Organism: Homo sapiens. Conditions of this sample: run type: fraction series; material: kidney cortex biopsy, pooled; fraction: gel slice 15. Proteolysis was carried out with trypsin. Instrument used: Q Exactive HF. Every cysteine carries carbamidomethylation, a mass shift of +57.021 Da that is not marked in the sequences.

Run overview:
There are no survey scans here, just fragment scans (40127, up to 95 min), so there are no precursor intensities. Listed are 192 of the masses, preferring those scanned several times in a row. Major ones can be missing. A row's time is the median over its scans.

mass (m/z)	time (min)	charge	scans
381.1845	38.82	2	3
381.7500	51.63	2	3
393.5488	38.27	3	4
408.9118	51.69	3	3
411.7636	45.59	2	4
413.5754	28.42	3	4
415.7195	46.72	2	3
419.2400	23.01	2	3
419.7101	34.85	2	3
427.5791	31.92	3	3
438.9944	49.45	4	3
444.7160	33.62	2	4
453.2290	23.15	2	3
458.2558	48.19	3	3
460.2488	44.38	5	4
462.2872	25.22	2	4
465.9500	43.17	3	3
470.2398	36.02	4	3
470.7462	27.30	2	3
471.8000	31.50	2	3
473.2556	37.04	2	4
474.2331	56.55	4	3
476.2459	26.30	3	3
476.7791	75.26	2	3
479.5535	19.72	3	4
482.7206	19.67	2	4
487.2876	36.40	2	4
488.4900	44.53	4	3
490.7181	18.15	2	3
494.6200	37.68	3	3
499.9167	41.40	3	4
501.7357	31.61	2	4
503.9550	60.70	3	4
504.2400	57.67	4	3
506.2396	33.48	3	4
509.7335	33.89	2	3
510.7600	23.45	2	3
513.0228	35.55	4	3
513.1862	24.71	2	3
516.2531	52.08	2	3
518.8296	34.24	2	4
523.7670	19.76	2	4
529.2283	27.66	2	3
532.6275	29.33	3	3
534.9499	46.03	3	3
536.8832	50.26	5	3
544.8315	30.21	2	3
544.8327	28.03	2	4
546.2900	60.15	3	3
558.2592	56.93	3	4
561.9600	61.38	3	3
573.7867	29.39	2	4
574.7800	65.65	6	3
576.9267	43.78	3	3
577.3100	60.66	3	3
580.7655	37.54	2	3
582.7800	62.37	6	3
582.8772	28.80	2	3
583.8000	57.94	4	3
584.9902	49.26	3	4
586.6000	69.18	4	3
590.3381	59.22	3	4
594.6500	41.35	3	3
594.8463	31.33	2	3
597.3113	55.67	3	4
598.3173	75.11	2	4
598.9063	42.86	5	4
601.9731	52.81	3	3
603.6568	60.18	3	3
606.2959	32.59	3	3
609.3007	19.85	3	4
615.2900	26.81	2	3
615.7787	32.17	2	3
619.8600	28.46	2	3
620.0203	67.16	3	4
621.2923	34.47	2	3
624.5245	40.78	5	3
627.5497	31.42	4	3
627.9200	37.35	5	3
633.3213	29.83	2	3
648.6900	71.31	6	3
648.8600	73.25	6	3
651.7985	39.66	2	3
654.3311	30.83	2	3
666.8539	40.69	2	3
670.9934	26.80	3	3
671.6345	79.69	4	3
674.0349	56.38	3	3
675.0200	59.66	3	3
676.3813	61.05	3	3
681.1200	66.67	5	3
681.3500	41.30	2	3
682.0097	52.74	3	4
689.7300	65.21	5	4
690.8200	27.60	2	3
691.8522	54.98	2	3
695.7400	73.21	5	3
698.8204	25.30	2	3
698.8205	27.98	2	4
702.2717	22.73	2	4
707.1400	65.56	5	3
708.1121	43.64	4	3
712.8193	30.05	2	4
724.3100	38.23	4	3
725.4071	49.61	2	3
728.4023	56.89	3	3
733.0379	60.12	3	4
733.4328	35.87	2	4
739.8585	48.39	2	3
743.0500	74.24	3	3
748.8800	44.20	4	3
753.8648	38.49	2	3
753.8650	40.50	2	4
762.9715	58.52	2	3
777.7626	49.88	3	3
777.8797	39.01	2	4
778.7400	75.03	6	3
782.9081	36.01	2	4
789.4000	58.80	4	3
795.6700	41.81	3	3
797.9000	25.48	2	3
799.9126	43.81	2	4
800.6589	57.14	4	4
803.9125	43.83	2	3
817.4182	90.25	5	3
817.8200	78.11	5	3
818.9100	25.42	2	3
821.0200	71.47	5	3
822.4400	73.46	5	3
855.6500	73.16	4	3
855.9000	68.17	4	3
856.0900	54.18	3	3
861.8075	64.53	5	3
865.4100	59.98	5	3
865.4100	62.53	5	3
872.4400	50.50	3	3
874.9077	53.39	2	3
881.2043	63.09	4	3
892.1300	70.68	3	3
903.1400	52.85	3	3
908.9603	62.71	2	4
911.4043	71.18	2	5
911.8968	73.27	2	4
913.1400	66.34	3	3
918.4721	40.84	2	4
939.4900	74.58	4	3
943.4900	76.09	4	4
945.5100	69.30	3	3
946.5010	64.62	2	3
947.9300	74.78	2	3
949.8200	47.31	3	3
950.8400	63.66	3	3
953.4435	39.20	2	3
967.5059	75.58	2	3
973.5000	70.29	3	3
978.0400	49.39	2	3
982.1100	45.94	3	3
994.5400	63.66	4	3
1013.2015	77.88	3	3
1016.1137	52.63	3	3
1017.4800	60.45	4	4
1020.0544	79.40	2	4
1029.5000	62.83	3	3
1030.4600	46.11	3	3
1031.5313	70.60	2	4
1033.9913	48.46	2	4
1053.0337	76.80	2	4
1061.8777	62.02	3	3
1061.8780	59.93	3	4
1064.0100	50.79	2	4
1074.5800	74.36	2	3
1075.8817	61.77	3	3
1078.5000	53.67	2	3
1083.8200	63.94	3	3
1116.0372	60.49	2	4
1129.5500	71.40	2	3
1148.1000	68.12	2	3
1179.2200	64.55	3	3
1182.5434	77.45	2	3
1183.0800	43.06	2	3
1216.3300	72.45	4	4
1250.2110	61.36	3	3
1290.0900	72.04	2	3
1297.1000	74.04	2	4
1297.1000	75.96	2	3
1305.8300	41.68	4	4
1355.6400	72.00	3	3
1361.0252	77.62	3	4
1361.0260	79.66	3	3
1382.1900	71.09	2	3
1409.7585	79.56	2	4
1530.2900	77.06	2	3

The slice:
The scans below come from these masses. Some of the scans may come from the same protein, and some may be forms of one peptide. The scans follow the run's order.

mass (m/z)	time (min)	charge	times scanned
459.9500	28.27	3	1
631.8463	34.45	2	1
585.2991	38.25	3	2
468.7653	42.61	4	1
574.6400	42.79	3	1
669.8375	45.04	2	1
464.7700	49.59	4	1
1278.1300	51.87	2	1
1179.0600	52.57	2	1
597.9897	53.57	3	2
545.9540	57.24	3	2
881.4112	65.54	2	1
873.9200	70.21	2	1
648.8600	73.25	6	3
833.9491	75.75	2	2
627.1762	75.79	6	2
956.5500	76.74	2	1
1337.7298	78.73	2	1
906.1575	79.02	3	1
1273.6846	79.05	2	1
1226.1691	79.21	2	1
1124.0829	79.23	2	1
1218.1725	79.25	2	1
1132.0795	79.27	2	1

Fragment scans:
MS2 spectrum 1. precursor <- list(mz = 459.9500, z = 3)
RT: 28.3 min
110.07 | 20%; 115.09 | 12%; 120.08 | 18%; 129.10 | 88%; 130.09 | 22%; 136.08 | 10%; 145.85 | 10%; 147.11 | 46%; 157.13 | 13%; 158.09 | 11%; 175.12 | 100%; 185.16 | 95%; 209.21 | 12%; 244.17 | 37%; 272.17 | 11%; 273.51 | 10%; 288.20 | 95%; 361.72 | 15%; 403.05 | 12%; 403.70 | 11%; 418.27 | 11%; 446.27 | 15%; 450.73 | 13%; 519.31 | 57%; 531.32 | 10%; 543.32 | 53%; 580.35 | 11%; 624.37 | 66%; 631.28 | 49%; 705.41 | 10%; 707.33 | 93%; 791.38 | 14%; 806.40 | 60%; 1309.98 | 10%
Peaks accounted for: 175.12 is y1, 446.27 is y4, 543.32 is y5, 272.17 is y5^2+, 519.31 is y9^2+, 361.72 is b6^2+, 418.27 is b7^2+, 158.09 is y1-NH3, 624.37 is y11-NH3^2+, 705.41 is b6-NH3, 157.13 is a2
Hits:
1. LARPQRLPVATR [highly likely, 90%]

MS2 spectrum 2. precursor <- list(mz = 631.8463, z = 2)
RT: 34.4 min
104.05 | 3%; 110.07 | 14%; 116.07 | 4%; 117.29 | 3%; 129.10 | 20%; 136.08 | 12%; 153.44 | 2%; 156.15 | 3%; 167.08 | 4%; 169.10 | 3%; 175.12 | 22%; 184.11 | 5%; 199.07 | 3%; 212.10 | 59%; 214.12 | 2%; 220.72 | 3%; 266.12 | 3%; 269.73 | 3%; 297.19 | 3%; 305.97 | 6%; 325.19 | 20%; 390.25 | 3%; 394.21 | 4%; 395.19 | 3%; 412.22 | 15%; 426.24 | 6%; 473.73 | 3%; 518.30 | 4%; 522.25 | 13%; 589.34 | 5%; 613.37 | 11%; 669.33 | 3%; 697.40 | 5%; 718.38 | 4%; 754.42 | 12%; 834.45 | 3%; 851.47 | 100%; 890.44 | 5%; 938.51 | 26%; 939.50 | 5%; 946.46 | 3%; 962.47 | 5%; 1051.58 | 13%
Peaks accounted for: 175.12 is y1, 697.40 is y7, 754.42 is y8, 851.47 is y9, 426.24 is y9^2+, 938.51 is y10, 1051.58 is y11, 212.10 is b2, 325.19 is b3, 412.22 is b4, 834.45 is y9-NH3, 394.21 is b4-H2O, 395.19 is b4-NH3, 184.11 is a2, 297.19 is a3, 169.10 is int. PA
Hits:
1. PNLSPGPSPAVAR [almost certain, 99%]

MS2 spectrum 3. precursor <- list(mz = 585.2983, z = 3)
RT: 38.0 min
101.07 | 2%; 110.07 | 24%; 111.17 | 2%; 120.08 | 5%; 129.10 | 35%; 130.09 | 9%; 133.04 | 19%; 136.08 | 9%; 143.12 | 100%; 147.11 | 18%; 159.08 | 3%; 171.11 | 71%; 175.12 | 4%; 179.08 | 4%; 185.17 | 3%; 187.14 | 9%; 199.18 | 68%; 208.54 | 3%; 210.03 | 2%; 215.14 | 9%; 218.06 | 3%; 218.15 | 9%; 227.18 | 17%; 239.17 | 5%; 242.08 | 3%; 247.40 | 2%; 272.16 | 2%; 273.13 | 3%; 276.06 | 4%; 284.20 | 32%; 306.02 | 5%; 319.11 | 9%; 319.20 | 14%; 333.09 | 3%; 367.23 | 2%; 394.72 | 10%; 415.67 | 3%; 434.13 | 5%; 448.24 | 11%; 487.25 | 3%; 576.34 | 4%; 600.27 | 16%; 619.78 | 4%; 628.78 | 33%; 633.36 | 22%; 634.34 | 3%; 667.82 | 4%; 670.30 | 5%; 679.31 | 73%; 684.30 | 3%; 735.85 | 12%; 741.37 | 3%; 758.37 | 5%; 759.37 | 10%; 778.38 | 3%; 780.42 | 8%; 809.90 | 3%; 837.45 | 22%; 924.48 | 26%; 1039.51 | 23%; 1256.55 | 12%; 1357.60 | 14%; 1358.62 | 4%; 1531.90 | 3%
Peaks accounted for: 147.11 is y1, 218.15 is y2, 319.20 is y3, 448.24 is y4, 576.34 is y5, 633.36 is y6, 780.42 is y7, 837.45 is y8, 924.48 is y9, 1039.51 is y10, 600.27 is y11^2+, 1256.55 is y12, 628.78 is y12^2+, 1357.60 is y13, 679.31 is y13^2+, 735.85 is y14^2+, 171.11 is b2, 284.20 is b3, 129.10 is y1-H2O, 130.09 is y1-NH3, 619.78 is y12-H2O^2+, 670.30 is y13-H2O^2+, 143.12 is a2, 159.08 is int. TG, 187.14 is int. IT-CO, 199.18 is int. LI-CO, 215.14 is int. IT, 218.06 is int. GC, 227.18 is int. LI, 272.16 is int. ITG, 276.06 is int. CD, 319.11 is int. TGC, 333.09 is int. GCD, 434.13 is int. TGCD, 120.08 is immonium F, 133.04 is immonium C(cam)
Hits:
1. AVLITGCDSGFGKETAK [almost certain, 99%]

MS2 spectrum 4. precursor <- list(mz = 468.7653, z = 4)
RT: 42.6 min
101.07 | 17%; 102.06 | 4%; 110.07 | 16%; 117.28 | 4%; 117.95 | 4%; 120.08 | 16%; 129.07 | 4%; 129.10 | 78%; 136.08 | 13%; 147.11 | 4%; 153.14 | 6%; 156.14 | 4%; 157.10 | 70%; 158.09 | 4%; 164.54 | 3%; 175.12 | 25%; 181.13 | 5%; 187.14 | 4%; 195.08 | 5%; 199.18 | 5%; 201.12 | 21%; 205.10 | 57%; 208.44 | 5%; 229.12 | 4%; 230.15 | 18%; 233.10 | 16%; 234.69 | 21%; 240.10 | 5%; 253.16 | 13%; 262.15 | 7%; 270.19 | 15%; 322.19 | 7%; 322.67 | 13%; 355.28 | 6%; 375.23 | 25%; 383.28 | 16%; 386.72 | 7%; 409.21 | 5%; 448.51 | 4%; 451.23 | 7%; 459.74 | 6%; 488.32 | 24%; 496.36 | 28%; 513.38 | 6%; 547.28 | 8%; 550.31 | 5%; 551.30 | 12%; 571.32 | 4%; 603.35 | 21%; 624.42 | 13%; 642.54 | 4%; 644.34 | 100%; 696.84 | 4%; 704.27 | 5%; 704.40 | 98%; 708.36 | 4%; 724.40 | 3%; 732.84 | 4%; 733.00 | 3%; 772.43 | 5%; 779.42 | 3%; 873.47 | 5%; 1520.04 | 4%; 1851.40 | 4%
Peaks accounted for: 175.12 is y1, 262.15 is y2, 375.23 is y3, 547.28 is y5, 644.34 is y6, 322.67 is y6^2+, 772.43 is y7, 386.72 is y7^2+, 551.30 is y10^2+, 270.19 is b2, 383.28 is b3, 496.36 is b4, 624.42 is b5, 158.09 is y1-NH3, 253.16 is b2-NH3, 355.28 is a3, 101.07 is immonium Q
Hits:
1. LRLLQM(ox)DLTKPGDISR [almost certain, 99%]

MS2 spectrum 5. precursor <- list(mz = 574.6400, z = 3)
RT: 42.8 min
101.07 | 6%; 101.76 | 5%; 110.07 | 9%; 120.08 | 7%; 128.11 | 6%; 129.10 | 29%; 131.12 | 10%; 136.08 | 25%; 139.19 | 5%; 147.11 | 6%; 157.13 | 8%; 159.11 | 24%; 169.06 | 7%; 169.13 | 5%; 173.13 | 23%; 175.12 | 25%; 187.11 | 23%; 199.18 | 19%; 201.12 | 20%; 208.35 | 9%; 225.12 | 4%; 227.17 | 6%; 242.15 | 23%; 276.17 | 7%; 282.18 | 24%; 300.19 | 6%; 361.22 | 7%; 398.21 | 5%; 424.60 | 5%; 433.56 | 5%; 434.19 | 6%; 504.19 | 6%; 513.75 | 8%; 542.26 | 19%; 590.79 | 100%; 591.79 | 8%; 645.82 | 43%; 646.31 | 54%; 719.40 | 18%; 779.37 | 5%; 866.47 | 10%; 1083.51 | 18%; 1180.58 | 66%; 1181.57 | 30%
Peaks accounted for: 175.12 is y1, 361.22 is y3, 719.40 is y6, 866.47 is y7, 513.75 is y8^2+, 1083.51 is y9, 542.26 is y9^2+, 1180.58 is y10, 590.79 is y10^2+, 187.11 is b2, 300.19 is b3, 645.82 is y11-H2O^2+, 646.31 is y11-NH3^2+, 282.18 is b3-H2O, 159.11 is a2, 173.13 is int. SI-CO, 199.18 is int. II-CO, 201.12 is int. SI, 227.17 is int. II, 242.15 is int. IQ, 276.17 is int. FK, 101.07 is immonium Q, 120.08 is immonium F
Hits:
1. VSIIQPGCFKTESVR with an M+1 precursor [almost certain, 98%]

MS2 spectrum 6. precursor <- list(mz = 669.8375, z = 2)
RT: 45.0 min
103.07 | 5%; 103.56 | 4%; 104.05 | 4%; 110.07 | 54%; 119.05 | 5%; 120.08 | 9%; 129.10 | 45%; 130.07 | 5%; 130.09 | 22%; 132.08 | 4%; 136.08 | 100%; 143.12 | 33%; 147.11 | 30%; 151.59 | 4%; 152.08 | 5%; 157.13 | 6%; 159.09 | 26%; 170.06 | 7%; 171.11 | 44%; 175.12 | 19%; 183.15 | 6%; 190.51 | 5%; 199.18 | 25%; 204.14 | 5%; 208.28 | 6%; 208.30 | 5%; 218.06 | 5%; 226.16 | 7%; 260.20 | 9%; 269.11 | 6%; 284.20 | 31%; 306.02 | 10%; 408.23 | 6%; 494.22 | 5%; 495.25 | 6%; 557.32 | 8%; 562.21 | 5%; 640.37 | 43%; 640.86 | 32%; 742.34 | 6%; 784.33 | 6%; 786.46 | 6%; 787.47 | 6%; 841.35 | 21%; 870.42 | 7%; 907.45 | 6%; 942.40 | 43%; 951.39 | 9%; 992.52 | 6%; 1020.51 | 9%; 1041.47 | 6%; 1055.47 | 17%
Peaks accounted for: none made
Hits: no peptide assigned

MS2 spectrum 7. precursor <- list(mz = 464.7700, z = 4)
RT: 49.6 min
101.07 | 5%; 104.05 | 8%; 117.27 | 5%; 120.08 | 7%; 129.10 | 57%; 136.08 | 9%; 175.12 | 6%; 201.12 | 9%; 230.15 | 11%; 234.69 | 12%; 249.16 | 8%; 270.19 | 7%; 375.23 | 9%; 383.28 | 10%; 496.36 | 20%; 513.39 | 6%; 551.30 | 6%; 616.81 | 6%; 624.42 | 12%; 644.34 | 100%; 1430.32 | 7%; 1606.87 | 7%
Compared with scan 4, this peptide measures about 15.98 Da lighter. The peaks in common include scan 4's b2, b3, b4, b5, y1, y3, y6 and y10^2+.
Peaks accounted for: 175.12 is y1, 375.23 is y3, 644.34 is y6, 551.30 is y10^2+, 616.81 is y11^2+, 270.19 is b2, 383.28 is b3, 496.36 is b4, 624.42 is b5, 201.12 is int. IS, 230.15 is int. TK, 101.07 is immonium Q, 104.05 is immonium M
Hits:
1. LRLLQMDLTKPGDISR [highly likely, 90%]

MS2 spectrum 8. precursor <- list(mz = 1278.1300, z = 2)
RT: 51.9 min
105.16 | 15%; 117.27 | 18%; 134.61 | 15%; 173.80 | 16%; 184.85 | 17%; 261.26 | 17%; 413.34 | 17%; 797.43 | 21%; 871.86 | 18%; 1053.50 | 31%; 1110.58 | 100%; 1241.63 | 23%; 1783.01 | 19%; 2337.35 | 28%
Peaks accounted for: 1053.50 is y10, 1110.58 is b12, 1241.63 is b13
Hits:
1. GRIVTVGSPAGDMPYPCLGAYGTSK with an M+1 precursor [about even, 60%]

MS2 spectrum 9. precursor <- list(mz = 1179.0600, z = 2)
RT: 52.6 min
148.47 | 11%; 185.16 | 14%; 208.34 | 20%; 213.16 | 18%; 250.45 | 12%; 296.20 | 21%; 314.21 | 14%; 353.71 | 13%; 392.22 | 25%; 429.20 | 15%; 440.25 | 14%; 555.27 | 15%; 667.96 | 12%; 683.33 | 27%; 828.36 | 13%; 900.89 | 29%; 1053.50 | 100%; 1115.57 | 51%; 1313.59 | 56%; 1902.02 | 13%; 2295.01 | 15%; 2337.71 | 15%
Peaks accounted for: 392.22 is y4, 555.27 is y5, 683.33 is y7, 1053.50 is y10, 1313.59 is y12, 900.89 is y17^2+, 213.16 is b2, 314.21 is b3, 296.20 is b3-H2O, 185.16 is a2
Hits:
1. IVTVGSPAGDM(ox)PYPCLGAYGTSK [highly likely, 90%]

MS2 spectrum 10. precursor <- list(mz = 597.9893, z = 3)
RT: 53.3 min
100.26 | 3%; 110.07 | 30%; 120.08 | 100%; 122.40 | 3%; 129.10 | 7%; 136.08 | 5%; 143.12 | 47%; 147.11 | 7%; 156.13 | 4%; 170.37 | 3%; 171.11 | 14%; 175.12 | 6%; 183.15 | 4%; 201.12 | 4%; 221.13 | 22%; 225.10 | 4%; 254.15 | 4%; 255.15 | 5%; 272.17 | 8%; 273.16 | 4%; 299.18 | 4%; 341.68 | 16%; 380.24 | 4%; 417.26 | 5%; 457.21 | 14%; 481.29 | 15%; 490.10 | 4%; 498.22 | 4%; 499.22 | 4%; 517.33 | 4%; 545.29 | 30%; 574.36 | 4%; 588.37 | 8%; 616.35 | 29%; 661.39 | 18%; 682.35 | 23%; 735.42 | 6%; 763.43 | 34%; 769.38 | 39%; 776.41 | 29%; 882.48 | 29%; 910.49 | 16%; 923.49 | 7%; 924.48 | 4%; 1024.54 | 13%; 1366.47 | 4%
Peaks accounted for: 175.12 is y1, 272.17 is y2, 545.29 is y4, 682.35 is y5, 341.68 is y5^2+, 769.38 is y6, 417.26 is b3, 273.16 is b4^2+, 616.35 is b5, 763.43 is b6, 910.49 is b7, 255.15 is y2-NH3, 588.37 is a5, 201.12 is int. IS, 225.10 is int. SH, 110.07 is immonium H, 120.08 is immonium F
Hits:
1. RFLQAFFISHCLPR [almost certain, 99%]

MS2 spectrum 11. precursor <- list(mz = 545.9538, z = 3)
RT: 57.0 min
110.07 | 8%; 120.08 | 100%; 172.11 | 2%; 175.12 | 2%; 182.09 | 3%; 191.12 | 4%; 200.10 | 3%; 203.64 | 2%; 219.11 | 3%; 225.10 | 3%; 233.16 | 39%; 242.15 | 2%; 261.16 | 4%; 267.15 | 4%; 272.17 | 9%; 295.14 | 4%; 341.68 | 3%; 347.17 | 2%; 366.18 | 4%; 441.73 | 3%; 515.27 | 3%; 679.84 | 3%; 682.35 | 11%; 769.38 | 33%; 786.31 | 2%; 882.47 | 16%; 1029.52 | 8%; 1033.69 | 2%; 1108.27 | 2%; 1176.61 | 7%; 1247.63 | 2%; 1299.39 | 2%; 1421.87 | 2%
Compared with scan 10, the neutral mass is about 156.11 Da lighter. The peaks in common include that scan's y1, y2, y5, y5^2+ and y6. Shifted by that mass: scan 10's b3 to 261.16 (b2 here).
Peaks accounted for: 175.12 is y1, 272.17 is y2, 682.35 is y5, 341.68 is y5^2+, 769.38 is y6, 882.47 is y7, 441.73 is y7^2+, 1029.52 is y8, 515.27 is y8^2+, 1176.61 is y9, 1247.63 is y10, 261.16 is b2, 679.84 is y11-NH3^2+, 233.16 is a2, 172.11 is int. QA-CO, 191.12 is int. AF-CO, 200.10 is int. QA, 219.11 is int. AF, 225.10 is int. SH, 242.15 is int. LQ, 267.15 is int. FF-CO, 295.14 is int. FF, 347.17 is int. QAF, 366.18 is int. AFF, 110.07 is immonium H, 120.08 is immonium F
Hits:
1. FLQAFFISHCLPR [almost certain, 99%]

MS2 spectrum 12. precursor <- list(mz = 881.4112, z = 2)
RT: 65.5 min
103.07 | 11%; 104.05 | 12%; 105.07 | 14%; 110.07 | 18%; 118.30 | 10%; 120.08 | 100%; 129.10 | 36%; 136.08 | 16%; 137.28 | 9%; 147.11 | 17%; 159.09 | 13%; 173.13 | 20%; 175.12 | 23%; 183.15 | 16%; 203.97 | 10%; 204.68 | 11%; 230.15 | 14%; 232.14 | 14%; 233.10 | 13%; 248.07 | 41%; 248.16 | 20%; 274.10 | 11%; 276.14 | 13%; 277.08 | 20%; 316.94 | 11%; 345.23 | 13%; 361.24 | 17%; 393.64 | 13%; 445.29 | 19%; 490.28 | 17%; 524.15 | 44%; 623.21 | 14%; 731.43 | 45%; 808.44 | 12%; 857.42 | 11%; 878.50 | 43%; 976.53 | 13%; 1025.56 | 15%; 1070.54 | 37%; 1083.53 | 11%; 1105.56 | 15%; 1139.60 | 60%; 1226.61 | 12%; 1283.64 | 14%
Peaks accounted for: 147.11 is y1, 248.16 is y2, 361.24 is y3, 490.28 is y4, 731.43 is y7, 878.50 is y8, 1025.56 is y9, 1139.60 is y10, 248.07 is b2, 524.15 is b4, 623.21 is b5, 129.10 is y1-H2O, 230.15 is y2-H2O, 277.08 is int. M(ox)E, 104.05 is immonium M, 120.08 is immonium F
Hits:
1. SCM(ox)EVNFFGALELTK [almost certain, 99%]

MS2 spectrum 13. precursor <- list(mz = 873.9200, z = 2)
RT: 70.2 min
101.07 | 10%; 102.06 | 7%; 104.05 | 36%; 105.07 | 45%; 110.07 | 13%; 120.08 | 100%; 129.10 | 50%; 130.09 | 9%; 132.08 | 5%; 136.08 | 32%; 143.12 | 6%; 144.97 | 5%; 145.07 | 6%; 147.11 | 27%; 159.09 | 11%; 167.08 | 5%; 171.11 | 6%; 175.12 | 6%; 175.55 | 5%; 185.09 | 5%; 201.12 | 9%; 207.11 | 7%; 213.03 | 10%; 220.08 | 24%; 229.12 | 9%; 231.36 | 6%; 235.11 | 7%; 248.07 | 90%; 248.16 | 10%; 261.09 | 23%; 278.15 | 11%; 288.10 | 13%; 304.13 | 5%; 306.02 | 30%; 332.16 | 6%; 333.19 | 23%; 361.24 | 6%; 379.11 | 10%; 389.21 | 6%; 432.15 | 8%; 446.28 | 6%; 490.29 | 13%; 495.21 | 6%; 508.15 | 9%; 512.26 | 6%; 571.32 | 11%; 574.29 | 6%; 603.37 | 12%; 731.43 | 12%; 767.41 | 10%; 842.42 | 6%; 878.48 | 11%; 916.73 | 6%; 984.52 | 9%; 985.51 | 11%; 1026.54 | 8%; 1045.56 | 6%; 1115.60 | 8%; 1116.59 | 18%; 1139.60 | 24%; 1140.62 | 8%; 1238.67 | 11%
Peaks accounted for: 147.11 is y1, 248.16 is y2, 361.24 is y3, 490.29 is y4, 603.37 is y5, 731.43 is y7, 1139.60 is y10, 1238.67 is y11, 248.07 is b2, 379.11 is b3, 508.15 is b4, 129.10 is y1-H2O, 130.09 is y1-NH3, 220.08 is a2, 201.12 is int. EV-CO, 229.12 is int. EV, 261.09 is int. ME, 389.21 is int. FGAL, 102.06 is immonium E, 104.05 is immonium M, 120.08 is immonium F
Hits:
1. SCMEVNFFGALELTK with an M+1 precursor [almost certain, 99%]

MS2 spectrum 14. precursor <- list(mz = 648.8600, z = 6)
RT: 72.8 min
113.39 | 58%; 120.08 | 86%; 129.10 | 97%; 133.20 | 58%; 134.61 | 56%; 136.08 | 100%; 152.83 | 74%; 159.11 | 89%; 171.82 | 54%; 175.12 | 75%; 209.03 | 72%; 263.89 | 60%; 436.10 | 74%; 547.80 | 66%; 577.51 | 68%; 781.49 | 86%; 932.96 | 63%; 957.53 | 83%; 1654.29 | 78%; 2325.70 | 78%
Peaks accounted for: 175.12 is y1, 957.53 is y8, 547.80 is y9^2+, 932.96 is y15^2+, 781.49 is b7, 120.08 is b2-H2O^2+, 136.08 is immonium Y
Hits:
1. KQLLLANLPQELLQAYGKDYIEHLHGQFLHSLR with an M+2 precursor [about even, 55%]

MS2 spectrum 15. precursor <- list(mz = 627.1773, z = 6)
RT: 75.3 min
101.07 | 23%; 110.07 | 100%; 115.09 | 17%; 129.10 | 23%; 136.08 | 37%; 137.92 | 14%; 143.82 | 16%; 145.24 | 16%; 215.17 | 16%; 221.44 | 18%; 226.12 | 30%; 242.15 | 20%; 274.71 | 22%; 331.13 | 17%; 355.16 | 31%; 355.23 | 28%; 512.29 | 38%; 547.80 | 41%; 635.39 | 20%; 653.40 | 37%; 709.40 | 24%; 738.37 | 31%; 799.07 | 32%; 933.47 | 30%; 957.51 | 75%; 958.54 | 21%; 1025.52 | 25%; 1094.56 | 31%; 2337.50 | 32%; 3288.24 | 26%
Peaks accounted for: 512.29 is y4, 957.51 is y8, 547.80 is y9^2+, 1025.52 is y17^2+, 738.37 is y18^3+, 242.15 is b2, 355.23 is b3, 653.40 is b6, 635.39 is b6-H2O, 101.07 is a1, 226.12 is int. PQ, 355.16 is int. PQE, 110.07 is immonium H, 136.08 is immonium Y
Hits:
1. QLLLANLPQELLQAYGKDYIEHLHGQFLHSLR [highly likely, 90%]

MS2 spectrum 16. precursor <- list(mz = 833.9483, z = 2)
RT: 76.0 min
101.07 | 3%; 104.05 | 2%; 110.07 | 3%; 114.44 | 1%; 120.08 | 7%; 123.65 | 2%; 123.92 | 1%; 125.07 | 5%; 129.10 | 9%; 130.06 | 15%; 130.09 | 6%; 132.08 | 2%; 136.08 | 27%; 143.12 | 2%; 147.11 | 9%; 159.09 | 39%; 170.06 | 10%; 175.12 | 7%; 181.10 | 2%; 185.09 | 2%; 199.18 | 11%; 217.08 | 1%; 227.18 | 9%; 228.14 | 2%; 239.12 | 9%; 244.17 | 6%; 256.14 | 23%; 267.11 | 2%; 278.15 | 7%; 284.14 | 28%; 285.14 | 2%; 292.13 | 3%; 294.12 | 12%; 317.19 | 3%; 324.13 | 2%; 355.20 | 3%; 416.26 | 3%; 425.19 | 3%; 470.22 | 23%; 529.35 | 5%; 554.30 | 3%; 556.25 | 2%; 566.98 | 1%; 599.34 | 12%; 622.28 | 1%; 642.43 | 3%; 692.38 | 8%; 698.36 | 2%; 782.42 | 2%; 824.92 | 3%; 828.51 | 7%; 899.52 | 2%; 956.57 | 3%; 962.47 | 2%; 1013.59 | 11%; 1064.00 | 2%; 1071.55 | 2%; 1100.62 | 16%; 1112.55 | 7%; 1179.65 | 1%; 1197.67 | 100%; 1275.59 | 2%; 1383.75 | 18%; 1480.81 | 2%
Peaks accounted for: 175.12 is y1, 317.19 is y3, 416.26 is y4, 529.35 is y5, 642.43 is y6, 828.51 is y7, 956.57 is y9, 1013.59 is y10, 1100.62 is y11, 1197.67 is y12, 599.34 is y12^2+, 1383.75 is y13, 692.38 is y13^2+, 1480.81 is y14, 284.14 is b2, 470.22 is b3, 256.14 is a2, 185.09 is int. PS, 199.18 is int. LL-CO, 227.18 is int. LL, 556.25 is int. PSGGAW, 159.09 is immonium W
Hits:
1. WPWPSGGAWLLVAAR [almost certain, 99%]

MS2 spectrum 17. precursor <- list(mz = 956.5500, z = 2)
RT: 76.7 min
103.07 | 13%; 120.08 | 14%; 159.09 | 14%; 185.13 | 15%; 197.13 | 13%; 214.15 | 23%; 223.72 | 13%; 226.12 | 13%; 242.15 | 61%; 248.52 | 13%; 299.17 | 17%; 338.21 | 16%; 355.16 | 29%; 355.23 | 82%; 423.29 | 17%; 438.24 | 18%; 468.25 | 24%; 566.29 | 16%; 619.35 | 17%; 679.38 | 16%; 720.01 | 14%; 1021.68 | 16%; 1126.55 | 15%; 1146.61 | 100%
Peaks accounted for: 438.24 is y4, 566.29 is y5, 679.38 is y6, 1146.61 is y10, 242.15 is b2, 355.23 is b3, 338.21 is b3-NH3, 214.15 is a2, 185.13 is int. LA, 226.12 is int. PQ, 299.17 is int. LAN, 355.16 is int. PQE, 468.25 is int. LPQE
Hits:
1. QLLLANLPQELLQAYGK [highly likely, 90%]

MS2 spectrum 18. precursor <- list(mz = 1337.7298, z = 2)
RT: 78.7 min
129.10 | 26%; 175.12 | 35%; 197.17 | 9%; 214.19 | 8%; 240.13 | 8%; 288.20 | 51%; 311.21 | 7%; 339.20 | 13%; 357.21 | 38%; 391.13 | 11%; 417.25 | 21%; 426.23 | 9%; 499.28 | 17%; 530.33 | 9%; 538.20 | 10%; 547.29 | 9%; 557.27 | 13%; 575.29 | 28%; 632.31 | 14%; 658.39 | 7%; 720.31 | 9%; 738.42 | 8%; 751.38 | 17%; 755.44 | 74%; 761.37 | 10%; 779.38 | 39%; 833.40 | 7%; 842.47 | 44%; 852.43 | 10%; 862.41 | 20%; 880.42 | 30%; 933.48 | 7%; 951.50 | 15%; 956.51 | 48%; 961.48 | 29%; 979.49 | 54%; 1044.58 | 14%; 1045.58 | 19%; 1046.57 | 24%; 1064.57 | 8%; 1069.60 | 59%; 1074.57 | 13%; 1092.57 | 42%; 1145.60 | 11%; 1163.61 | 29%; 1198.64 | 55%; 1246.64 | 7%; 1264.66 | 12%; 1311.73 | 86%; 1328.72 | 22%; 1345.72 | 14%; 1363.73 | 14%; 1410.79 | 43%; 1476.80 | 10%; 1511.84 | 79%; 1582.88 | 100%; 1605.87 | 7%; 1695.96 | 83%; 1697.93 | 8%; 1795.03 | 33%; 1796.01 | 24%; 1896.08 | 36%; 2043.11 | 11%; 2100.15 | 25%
Peaks accounted for: 175.12 is y1, 288.20 is y2, 417.25 is y3, 530.33 is y4, 658.39 is y6, 755.44 is y7, 842.47 is y8, 956.51 is y9, 1069.60 is y10, 1198.64 is y11, 1311.73 is y12, 1410.79 is y13, 1511.84 is y14, 1582.88 is y15, 1695.96 is y16, 1795.03 is y17, 1896.08 is y18, 357.21 is b3, 575.29 is b5, 632.31 is b6, 779.38 is b7, 880.42 is b8, 979.49 is b9, 1092.57 is b10, 1163.61 is b11, 1264.66 is b12, 1363.73 is b13, 1476.80 is b14, 1605.87 is b15, 738.42 is y7-NH3, 339.20 is b3-H2O, 426.23 is b4-H2O, 557.27 is b5-H2O, 862.41 is b8-H2O, 961.48 is b9-H2O, 1074.57 is b10-H2O, 1145.60 is b11-H2O, 1246.64 is b12-H2O, 1345.72 is b13-H2O, 951.50 is b18-H2O^2+, 214.19 is a2, 547.29 is a5, 751.38 is a7, 852.43 is a8, 1328.72 is prec-H2O^2+, 391.13 is int. DSMG
Hits:
1. KLDSMGFTVLATVLELNSPGAIELR [almost certain, 99%]

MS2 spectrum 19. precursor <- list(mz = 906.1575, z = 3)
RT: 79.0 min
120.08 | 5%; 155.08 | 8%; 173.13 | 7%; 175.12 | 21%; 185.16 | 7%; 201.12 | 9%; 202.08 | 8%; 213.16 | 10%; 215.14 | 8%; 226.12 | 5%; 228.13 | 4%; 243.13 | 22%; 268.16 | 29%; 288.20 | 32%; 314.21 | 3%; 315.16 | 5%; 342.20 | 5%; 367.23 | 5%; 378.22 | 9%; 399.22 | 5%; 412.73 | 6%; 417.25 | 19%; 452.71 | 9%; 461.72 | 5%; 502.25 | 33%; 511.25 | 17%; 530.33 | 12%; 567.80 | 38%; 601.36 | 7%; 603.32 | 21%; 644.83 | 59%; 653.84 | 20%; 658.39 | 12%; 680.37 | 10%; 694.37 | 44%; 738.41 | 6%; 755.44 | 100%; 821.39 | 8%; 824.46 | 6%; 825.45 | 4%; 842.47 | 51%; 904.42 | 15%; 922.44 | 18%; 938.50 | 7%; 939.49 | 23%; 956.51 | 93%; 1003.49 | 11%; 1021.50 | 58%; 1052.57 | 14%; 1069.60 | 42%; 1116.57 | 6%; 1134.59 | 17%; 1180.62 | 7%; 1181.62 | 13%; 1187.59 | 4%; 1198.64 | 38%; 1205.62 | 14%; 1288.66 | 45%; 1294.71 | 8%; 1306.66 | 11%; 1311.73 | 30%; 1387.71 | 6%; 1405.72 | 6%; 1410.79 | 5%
Against scan 18, this peptide measures about 42.01 Da heavier. The peaks in common include scan 18's y6, y7, y8, y9, y10, y11, y12 and y13. Shifted by that mass: that scan's b3 to 399.22, b7 to 821.39, b8 to 922.44, b9 to 1021.50, b10 to 1134.59.
Peaks accounted for: 175.12 is y1, 288.20 is y2, 417.25 is y3, 530.33 is y4, 601.36 is y5, 658.39 is y6, 755.44 is y7, 378.22 is y7^2+, 842.47 is y8, 956.51 is y9, 1069.60 is y10, 1198.64 is y11, 1311.73 is y12, 1410.79 is y13, 399.22 is b3, 821.39 is b7, 922.44 is b8, 461.72 is b8^2+, 1021.50 is b9, 511.25 is b9^2+, 1134.59 is b10, 567.80 is b10^2+, 1205.62 is b11, 603.32 is b11^2+, 653.84 is b12^2+, 738.41 is y7-NH3, 824.46 is y8-H2O, 825.45 is y8-NH3, 412.73 is y8-H2O^2+, 938.50 is y9-H2O, 939.49 is y9-NH3, 1052.57 is y10-NH3, 1181.62 is y11-NH3, 1294.71 is y12-NH3, 904.42 is b8-H2O, 452.71 is b8-H2O^2+, 1003.49 is b9-H2O, 502.25 is b9-H2O^2+, 1116.57 is b10-H2O, 1288.66 is b12-H2O, 644.83 is b12-H2O^2+, 694.37 is b13-H2O^2+, 155.08 is int. PG, 173.13 is int. TV-CO, 185.16 is int. VL-CO, 201.12 is int. TV, 202.08 is int. NS, 213.16 is int. VL, 215.14 is int. LE-CO, 226.12 is int. PGA, 228.13 is int. LN, 243.13 is int. LE, 314.21 is int. TVL, 315.16 is int. LNS, 342.20 is int. VLE, 120.08 is immonium F
Hits:
1. (ac)-KLDSMGFTVLATVLELNSPGAIELR [highly likely, 90%]

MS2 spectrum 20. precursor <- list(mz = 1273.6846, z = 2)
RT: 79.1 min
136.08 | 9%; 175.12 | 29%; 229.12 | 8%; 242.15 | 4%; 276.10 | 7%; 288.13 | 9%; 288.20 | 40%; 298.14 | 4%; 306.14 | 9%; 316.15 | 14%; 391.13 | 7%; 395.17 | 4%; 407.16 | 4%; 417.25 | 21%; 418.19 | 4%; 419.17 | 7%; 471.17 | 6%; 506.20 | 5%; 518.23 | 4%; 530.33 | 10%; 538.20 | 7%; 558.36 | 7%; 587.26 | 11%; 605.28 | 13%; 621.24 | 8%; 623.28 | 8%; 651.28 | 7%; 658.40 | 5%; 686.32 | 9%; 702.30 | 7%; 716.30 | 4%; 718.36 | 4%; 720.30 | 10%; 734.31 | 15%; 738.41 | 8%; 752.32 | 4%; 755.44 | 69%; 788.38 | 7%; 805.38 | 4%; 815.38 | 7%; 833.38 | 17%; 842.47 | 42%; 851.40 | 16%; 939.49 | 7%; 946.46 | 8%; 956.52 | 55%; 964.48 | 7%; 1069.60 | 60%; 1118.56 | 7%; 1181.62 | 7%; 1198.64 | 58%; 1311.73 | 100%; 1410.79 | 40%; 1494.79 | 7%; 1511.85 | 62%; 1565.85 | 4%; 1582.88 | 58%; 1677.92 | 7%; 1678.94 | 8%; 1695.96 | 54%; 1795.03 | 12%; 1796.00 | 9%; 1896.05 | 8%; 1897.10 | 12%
Against scan 18, the neutral mass is about 128.09 Da lighter. Shared peaks include that scan's y10, y11, y12, y13, y14, y15, y16 and y17. Moved by the same mass: that scan's b3 to 229.12 (b2 here), b7 to 651.28 (b6 here), b8 to 752.32 (b7 here), b9 to 851.40 (b8 here), b10 to 964.48 (b9 here).
Peaks accounted for: 175.12 is y1, 288.20 is y2, 417.25 is y3, 530.33 is y4, 755.44 is y7, 842.47 is y8, 956.52 is y9, 1069.60 is y10, 1198.64 is y11, 1311.73 is y12, 1410.79 is y13, 1511.85 is y14, 1582.88 is y15, 1695.96 is y16, 1795.03 is y17, 229.12 is b2, 316.15 is b3, 651.28 is b6, 752.32 is b7, 851.40 is b8, 964.48 is b9, 738.41 is y7-NH3, 939.49 is y9-NH3, 1181.62 is y11-NH3, 1565.85 is y15-NH3, 1678.94 is y16-NH3, 298.14 is b3-H2O, 734.31 is b7-H2O, 833.38 is b8-H2O, 946.46 is b9-H2O, 1118.56 is b11-H2O, 623.28 is a6, 242.15 is int. GAI, 276.10 is int. SMG, 288.13 is int. GFT-H2O, 306.14 is int. GFT, 391.13 is int. DSMG
Hits:
1. LDSMGFTVLATVLELNSPGAIELR [almost certain, 99%]

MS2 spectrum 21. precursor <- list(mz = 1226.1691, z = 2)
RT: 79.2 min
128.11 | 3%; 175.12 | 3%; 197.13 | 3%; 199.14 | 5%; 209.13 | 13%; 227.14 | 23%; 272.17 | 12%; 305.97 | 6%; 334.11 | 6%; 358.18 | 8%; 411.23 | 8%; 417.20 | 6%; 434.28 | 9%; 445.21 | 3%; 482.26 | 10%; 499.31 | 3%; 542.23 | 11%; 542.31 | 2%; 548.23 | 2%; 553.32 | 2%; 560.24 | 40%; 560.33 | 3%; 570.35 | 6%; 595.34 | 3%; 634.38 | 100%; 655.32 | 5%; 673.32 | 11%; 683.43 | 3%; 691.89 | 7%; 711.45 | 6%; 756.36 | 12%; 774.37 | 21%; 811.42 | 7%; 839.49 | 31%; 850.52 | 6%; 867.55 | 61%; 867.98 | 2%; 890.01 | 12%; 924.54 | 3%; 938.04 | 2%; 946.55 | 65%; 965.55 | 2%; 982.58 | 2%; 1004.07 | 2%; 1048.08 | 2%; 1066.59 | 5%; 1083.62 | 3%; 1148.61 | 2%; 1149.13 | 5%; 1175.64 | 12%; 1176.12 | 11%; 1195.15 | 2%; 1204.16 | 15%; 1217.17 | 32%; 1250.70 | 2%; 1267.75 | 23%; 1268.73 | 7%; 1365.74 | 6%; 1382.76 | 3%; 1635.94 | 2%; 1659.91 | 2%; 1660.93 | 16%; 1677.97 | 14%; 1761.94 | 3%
Peaks accounted for: 175.12 is y1, 272.17 is y2, 499.31 is y4, 570.35 is y5, 683.43 is y6, 867.55 is y8, 982.58 is y9, 1083.62 is y10, 1267.75 is y12, 634.38 is y12^2+, 1382.76 is y13, 691.89 is y13^2+, 1677.97 is y16, 839.49 is y16^2+, 890.01 is y17^2+, 946.55 is y18^2+, 1004.07 is y19^2+, 1148.61 is y22^2+, 227.14 is b2, 358.18 is b3, 445.21 is b4, 560.24 is b5, 673.32 is b6, 774.37 is b7, 553.32 is y5-NH3, 850.52 is y8-NH3, 965.55 is y9-NH3, 1066.59 is y10-NH3, 1365.74 is y13-NH3, 1660.93 is y16-NH3, 938.04 is y18-NH3^2+, 209.13 is b2-H2O, 542.23 is b5-H2O, 655.32 is b6-H2O, 756.36 is b7-H2O, 128.11 is a1, 199.14 is a2, 1217.17 is prec-H2O^2+, 197.13 is int. PV, 334.11 is int. MSD, 411.23 is int. PVVD, 417.20 is int. SDLT, 482.26 is int. PVVDA, 595.34 is int. PVVDAI
Hits:
1. (ac)-LAMSDLTPVVDAITDALLAARPR [highly likely, 85%]

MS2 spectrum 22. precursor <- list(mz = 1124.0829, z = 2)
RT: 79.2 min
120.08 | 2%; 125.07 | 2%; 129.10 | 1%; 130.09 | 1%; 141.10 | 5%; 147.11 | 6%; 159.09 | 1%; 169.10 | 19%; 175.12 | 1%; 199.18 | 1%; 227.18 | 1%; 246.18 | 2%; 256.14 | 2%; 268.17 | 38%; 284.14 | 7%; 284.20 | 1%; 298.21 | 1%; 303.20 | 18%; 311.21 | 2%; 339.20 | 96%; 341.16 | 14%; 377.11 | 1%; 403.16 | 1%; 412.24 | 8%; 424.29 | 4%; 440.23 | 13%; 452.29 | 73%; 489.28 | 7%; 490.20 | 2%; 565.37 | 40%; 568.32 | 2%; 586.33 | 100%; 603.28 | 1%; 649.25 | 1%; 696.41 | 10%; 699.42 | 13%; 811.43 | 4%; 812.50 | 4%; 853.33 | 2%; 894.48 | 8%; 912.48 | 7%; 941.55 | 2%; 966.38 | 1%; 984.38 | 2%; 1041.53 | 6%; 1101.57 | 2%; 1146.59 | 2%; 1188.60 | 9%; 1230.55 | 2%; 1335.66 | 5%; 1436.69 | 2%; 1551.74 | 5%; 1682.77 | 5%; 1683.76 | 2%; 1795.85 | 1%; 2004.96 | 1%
Peaks accounted for: 147.11 is y1, 246.18 is y2, 303.20 is y3, 489.28 is y4, 586.33 is y5, 699.42 is y6, 812.50 is y7, 941.55 is y8, 1101.57 is y9, 1188.60 is y10, 1335.66 is y11, 1551.74 is y13, 1682.77 is y14, 1795.85 is y15, 169.10 is b2, 268.17 is b3, 339.20 is b4, 452.29 is b5, 565.37 is b6, 696.41 is b7, 811.43 is b8, 912.48 is b9, 1146.59 is b11, 129.10 is y1-H2O, 130.09 is y1-NH3, 894.48 is b9-H2O, 1041.53 is b10-H2O, 141.10 is a2, 311.21 is a4, 424.29 is a5, 199.18 is int. LL-CO, 227.18 is int. LL, 256.14 is int. PW-CO, 284.14 is int. PW, 284.20 is int. VAL, 298.21 is int. ALL, 341.16 is int. PWG, 377.11 is int. SCE, 403.16 is int. CEL, 440.23 is int. PWGV, 490.20 is int. SCEL, 120.08 is immonium F, 159.09 is immonium W
Hits:
1. (+26)-AAVALLMDTFSCELLPWGVK [highly likely, 90%]

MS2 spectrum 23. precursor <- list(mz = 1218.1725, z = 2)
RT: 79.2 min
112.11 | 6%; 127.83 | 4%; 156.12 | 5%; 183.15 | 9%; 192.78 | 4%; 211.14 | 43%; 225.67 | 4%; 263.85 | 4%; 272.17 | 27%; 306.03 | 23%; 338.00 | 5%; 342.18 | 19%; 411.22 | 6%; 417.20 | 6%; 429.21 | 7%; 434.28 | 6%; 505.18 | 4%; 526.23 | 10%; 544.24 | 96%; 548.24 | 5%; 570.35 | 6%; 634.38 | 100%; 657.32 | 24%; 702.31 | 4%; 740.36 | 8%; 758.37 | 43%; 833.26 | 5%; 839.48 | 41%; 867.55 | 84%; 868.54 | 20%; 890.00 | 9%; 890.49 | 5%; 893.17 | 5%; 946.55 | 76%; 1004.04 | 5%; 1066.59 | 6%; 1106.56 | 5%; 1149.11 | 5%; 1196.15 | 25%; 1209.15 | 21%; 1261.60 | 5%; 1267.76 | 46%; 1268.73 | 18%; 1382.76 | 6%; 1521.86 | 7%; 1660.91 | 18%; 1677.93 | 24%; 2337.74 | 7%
Relative to scan 21, this peptide measures about 15.99 Da lighter. Shared peaks include that scan's y8, y12, y12^2+, y13, y16, y16^2+, y17^2+ and y18^2+. Shifted by that mass: that scan's b2 to 211.14, b3 to 342.18, b4 to 429.21, b5 to 544.24, b6 to 657.32.
Peaks accounted for: 272.17 is y2, 570.35 is y5, 867.55 is y8, 1267.76 is y12, 634.38 is y12^2+, 1382.76 is y13, 1677.93 is y16, 839.48 is y16^2+, 890.00 is y17^2+, 946.55 is y18^2+, 211.14 is b2, 342.18 is b3, 429.21 is b4, 544.24 is b5, 657.32 is b6, 758.37 is b7, 1066.59 is y10-NH3, 1660.91 is y16-NH3, 526.23 is b5-H2O, 740.36 is b7-H2O, 112.11 is a1, 183.15 is a2, 1209.15 is prec-H2O^2+, 411.22 is int. PVVD, 417.20 is int. SDLT
Hits:
1. (+26)-LAMSDLTPVVDAITDALLAARPR [highly likely, 90%]

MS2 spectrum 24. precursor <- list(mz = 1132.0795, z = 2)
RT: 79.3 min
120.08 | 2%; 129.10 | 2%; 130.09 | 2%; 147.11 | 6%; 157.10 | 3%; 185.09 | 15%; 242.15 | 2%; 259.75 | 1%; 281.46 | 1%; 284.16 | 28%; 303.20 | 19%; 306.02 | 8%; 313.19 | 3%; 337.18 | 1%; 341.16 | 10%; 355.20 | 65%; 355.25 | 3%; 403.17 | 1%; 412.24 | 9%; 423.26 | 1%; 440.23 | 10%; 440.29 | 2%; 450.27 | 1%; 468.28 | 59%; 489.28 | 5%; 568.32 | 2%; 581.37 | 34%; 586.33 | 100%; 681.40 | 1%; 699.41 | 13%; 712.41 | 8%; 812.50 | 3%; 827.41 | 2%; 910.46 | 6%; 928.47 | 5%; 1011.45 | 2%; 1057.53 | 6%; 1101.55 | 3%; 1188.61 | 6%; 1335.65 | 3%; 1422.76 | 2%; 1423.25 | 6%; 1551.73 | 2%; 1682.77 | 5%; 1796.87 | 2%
Against scan 22, this peptide measures about 15.99 Da heavier. The peaks in common include that scan's y1, y3, y4, y5, y6, y7 and y10. Moved by the same mass: that scan's b2 to 185.09, b3 to 284.16, b4 to 355.20, b5 to 468.28, b6 to 581.37.
Peaks accounted for: 147.11 is y1, 303.20 is y3, 489.28 is y4, 586.33 is y5, 699.41 is y6, 812.50 is y7, 1188.61 is y10, 185.09 is b2, 284.16 is b3, 355.20 is b4, 468.28 is b5, 581.37 is b6, 712.41 is b7, 928.47 is b9, 129.10 is y1-H2O, 130.09 is y1-NH3, 337.18 is b4-H2O, 450.27 is b5-H2O, 910.46 is b9-H2O, 1057.53 is b10-H2O, 157.10 is a2, 440.29 is a5, 242.15 is int. AVA, 341.16 is int. PWG, 403.17 is int. CEL, 440.23 is int. PWGV, 120.08 is immonium F
Hits:
1. (ac)-AAVALLMDTFSCELLPWGVK [highly likely, 90%]

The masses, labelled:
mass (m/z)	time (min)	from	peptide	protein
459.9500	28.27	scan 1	LARPQRLPVATR	HSD11B2
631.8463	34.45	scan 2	PNLSPGPSPAVAR	HSD11B2
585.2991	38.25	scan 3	AVLITGCDSGFGKETAK	HSD11B2
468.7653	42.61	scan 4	LRLLQM(ox)DLTKPGDISR	HSD11B2
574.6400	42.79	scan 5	VSIIQPGCFKTESVR with an M+1 precursor	HSD11B2
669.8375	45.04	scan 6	not assigned	-
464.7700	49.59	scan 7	LRLLQMDLTKPGDISR	HSD11B2
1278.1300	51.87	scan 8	GRIVTVGSPAGDMPYPCLGAYGTSK with an M+1 precursor (uncertain)	HSD11B2, if the peptide is right
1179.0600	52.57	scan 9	IVTVGSPAGDM(ox)PYPCLGAYGTSK	HSD11B2
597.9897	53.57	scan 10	RFLQAFFISHCLPR	HSD11B2
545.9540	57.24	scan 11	FLQAFFISHCLPR	HSD11B2
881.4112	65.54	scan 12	SCM(ox)EVNFFGALELTK	HSD11B2
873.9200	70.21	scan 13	SCMEVNFFGALELTK with an M+1 precursor	HSD11B2
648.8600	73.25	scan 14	KQLLLANLPQELLQAYGKDYIEHLHGQFLHSLR with an M+2 precursor (uncertain)	HSD11B2, if the peptide is right
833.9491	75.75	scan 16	WPWPSGGAWLLVAAR	HSD11B2
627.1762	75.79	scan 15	QLLLANLPQELLQAYGKDYIEHLHGQFLHSLR	HSD11B2
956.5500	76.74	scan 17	QLLLANLPQELLQAYGK	HSD11B2
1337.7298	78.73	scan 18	KLDSMGFTVLATVLELNSPGAIELR	HSD11B2
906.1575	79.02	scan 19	(ac)-KLDSMGFTVLATVLELNSPGAIELR	HSD11B2
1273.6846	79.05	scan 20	LDSMGFTVLATVLELNSPGAIELR	HSD11B2
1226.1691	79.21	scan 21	(ac)-LAMSDLTPVVDAITDALLAARPR	HSD11B2
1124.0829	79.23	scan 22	(+26)-AAVALLMDTFSCELLPWGVK	HSD11B2
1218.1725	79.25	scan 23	(+26)-LAMSDLTPVVDAITDALLAARPR	HSD11B2
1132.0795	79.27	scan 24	(ac)-AAVALLMDTFSCELLPWGVK	HSD11B2

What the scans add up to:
- Scans 1, 2, 3, 4, 5, 7, 9, 10, 11, 12, 13, 15, 16, 17, 18, 19, 20, 21, 22, 23 and 24: 16 peptides of 11-beta-hydroxysteroid dehydrogenase type 2 (HSD11B2, P80365). These scans cover residues 4-18, 72-125, 132-147, 187-201, 214-271, 281-335, 361-374 and 393-405 of its 405 residues. Scans 8 and 14 may belong here too.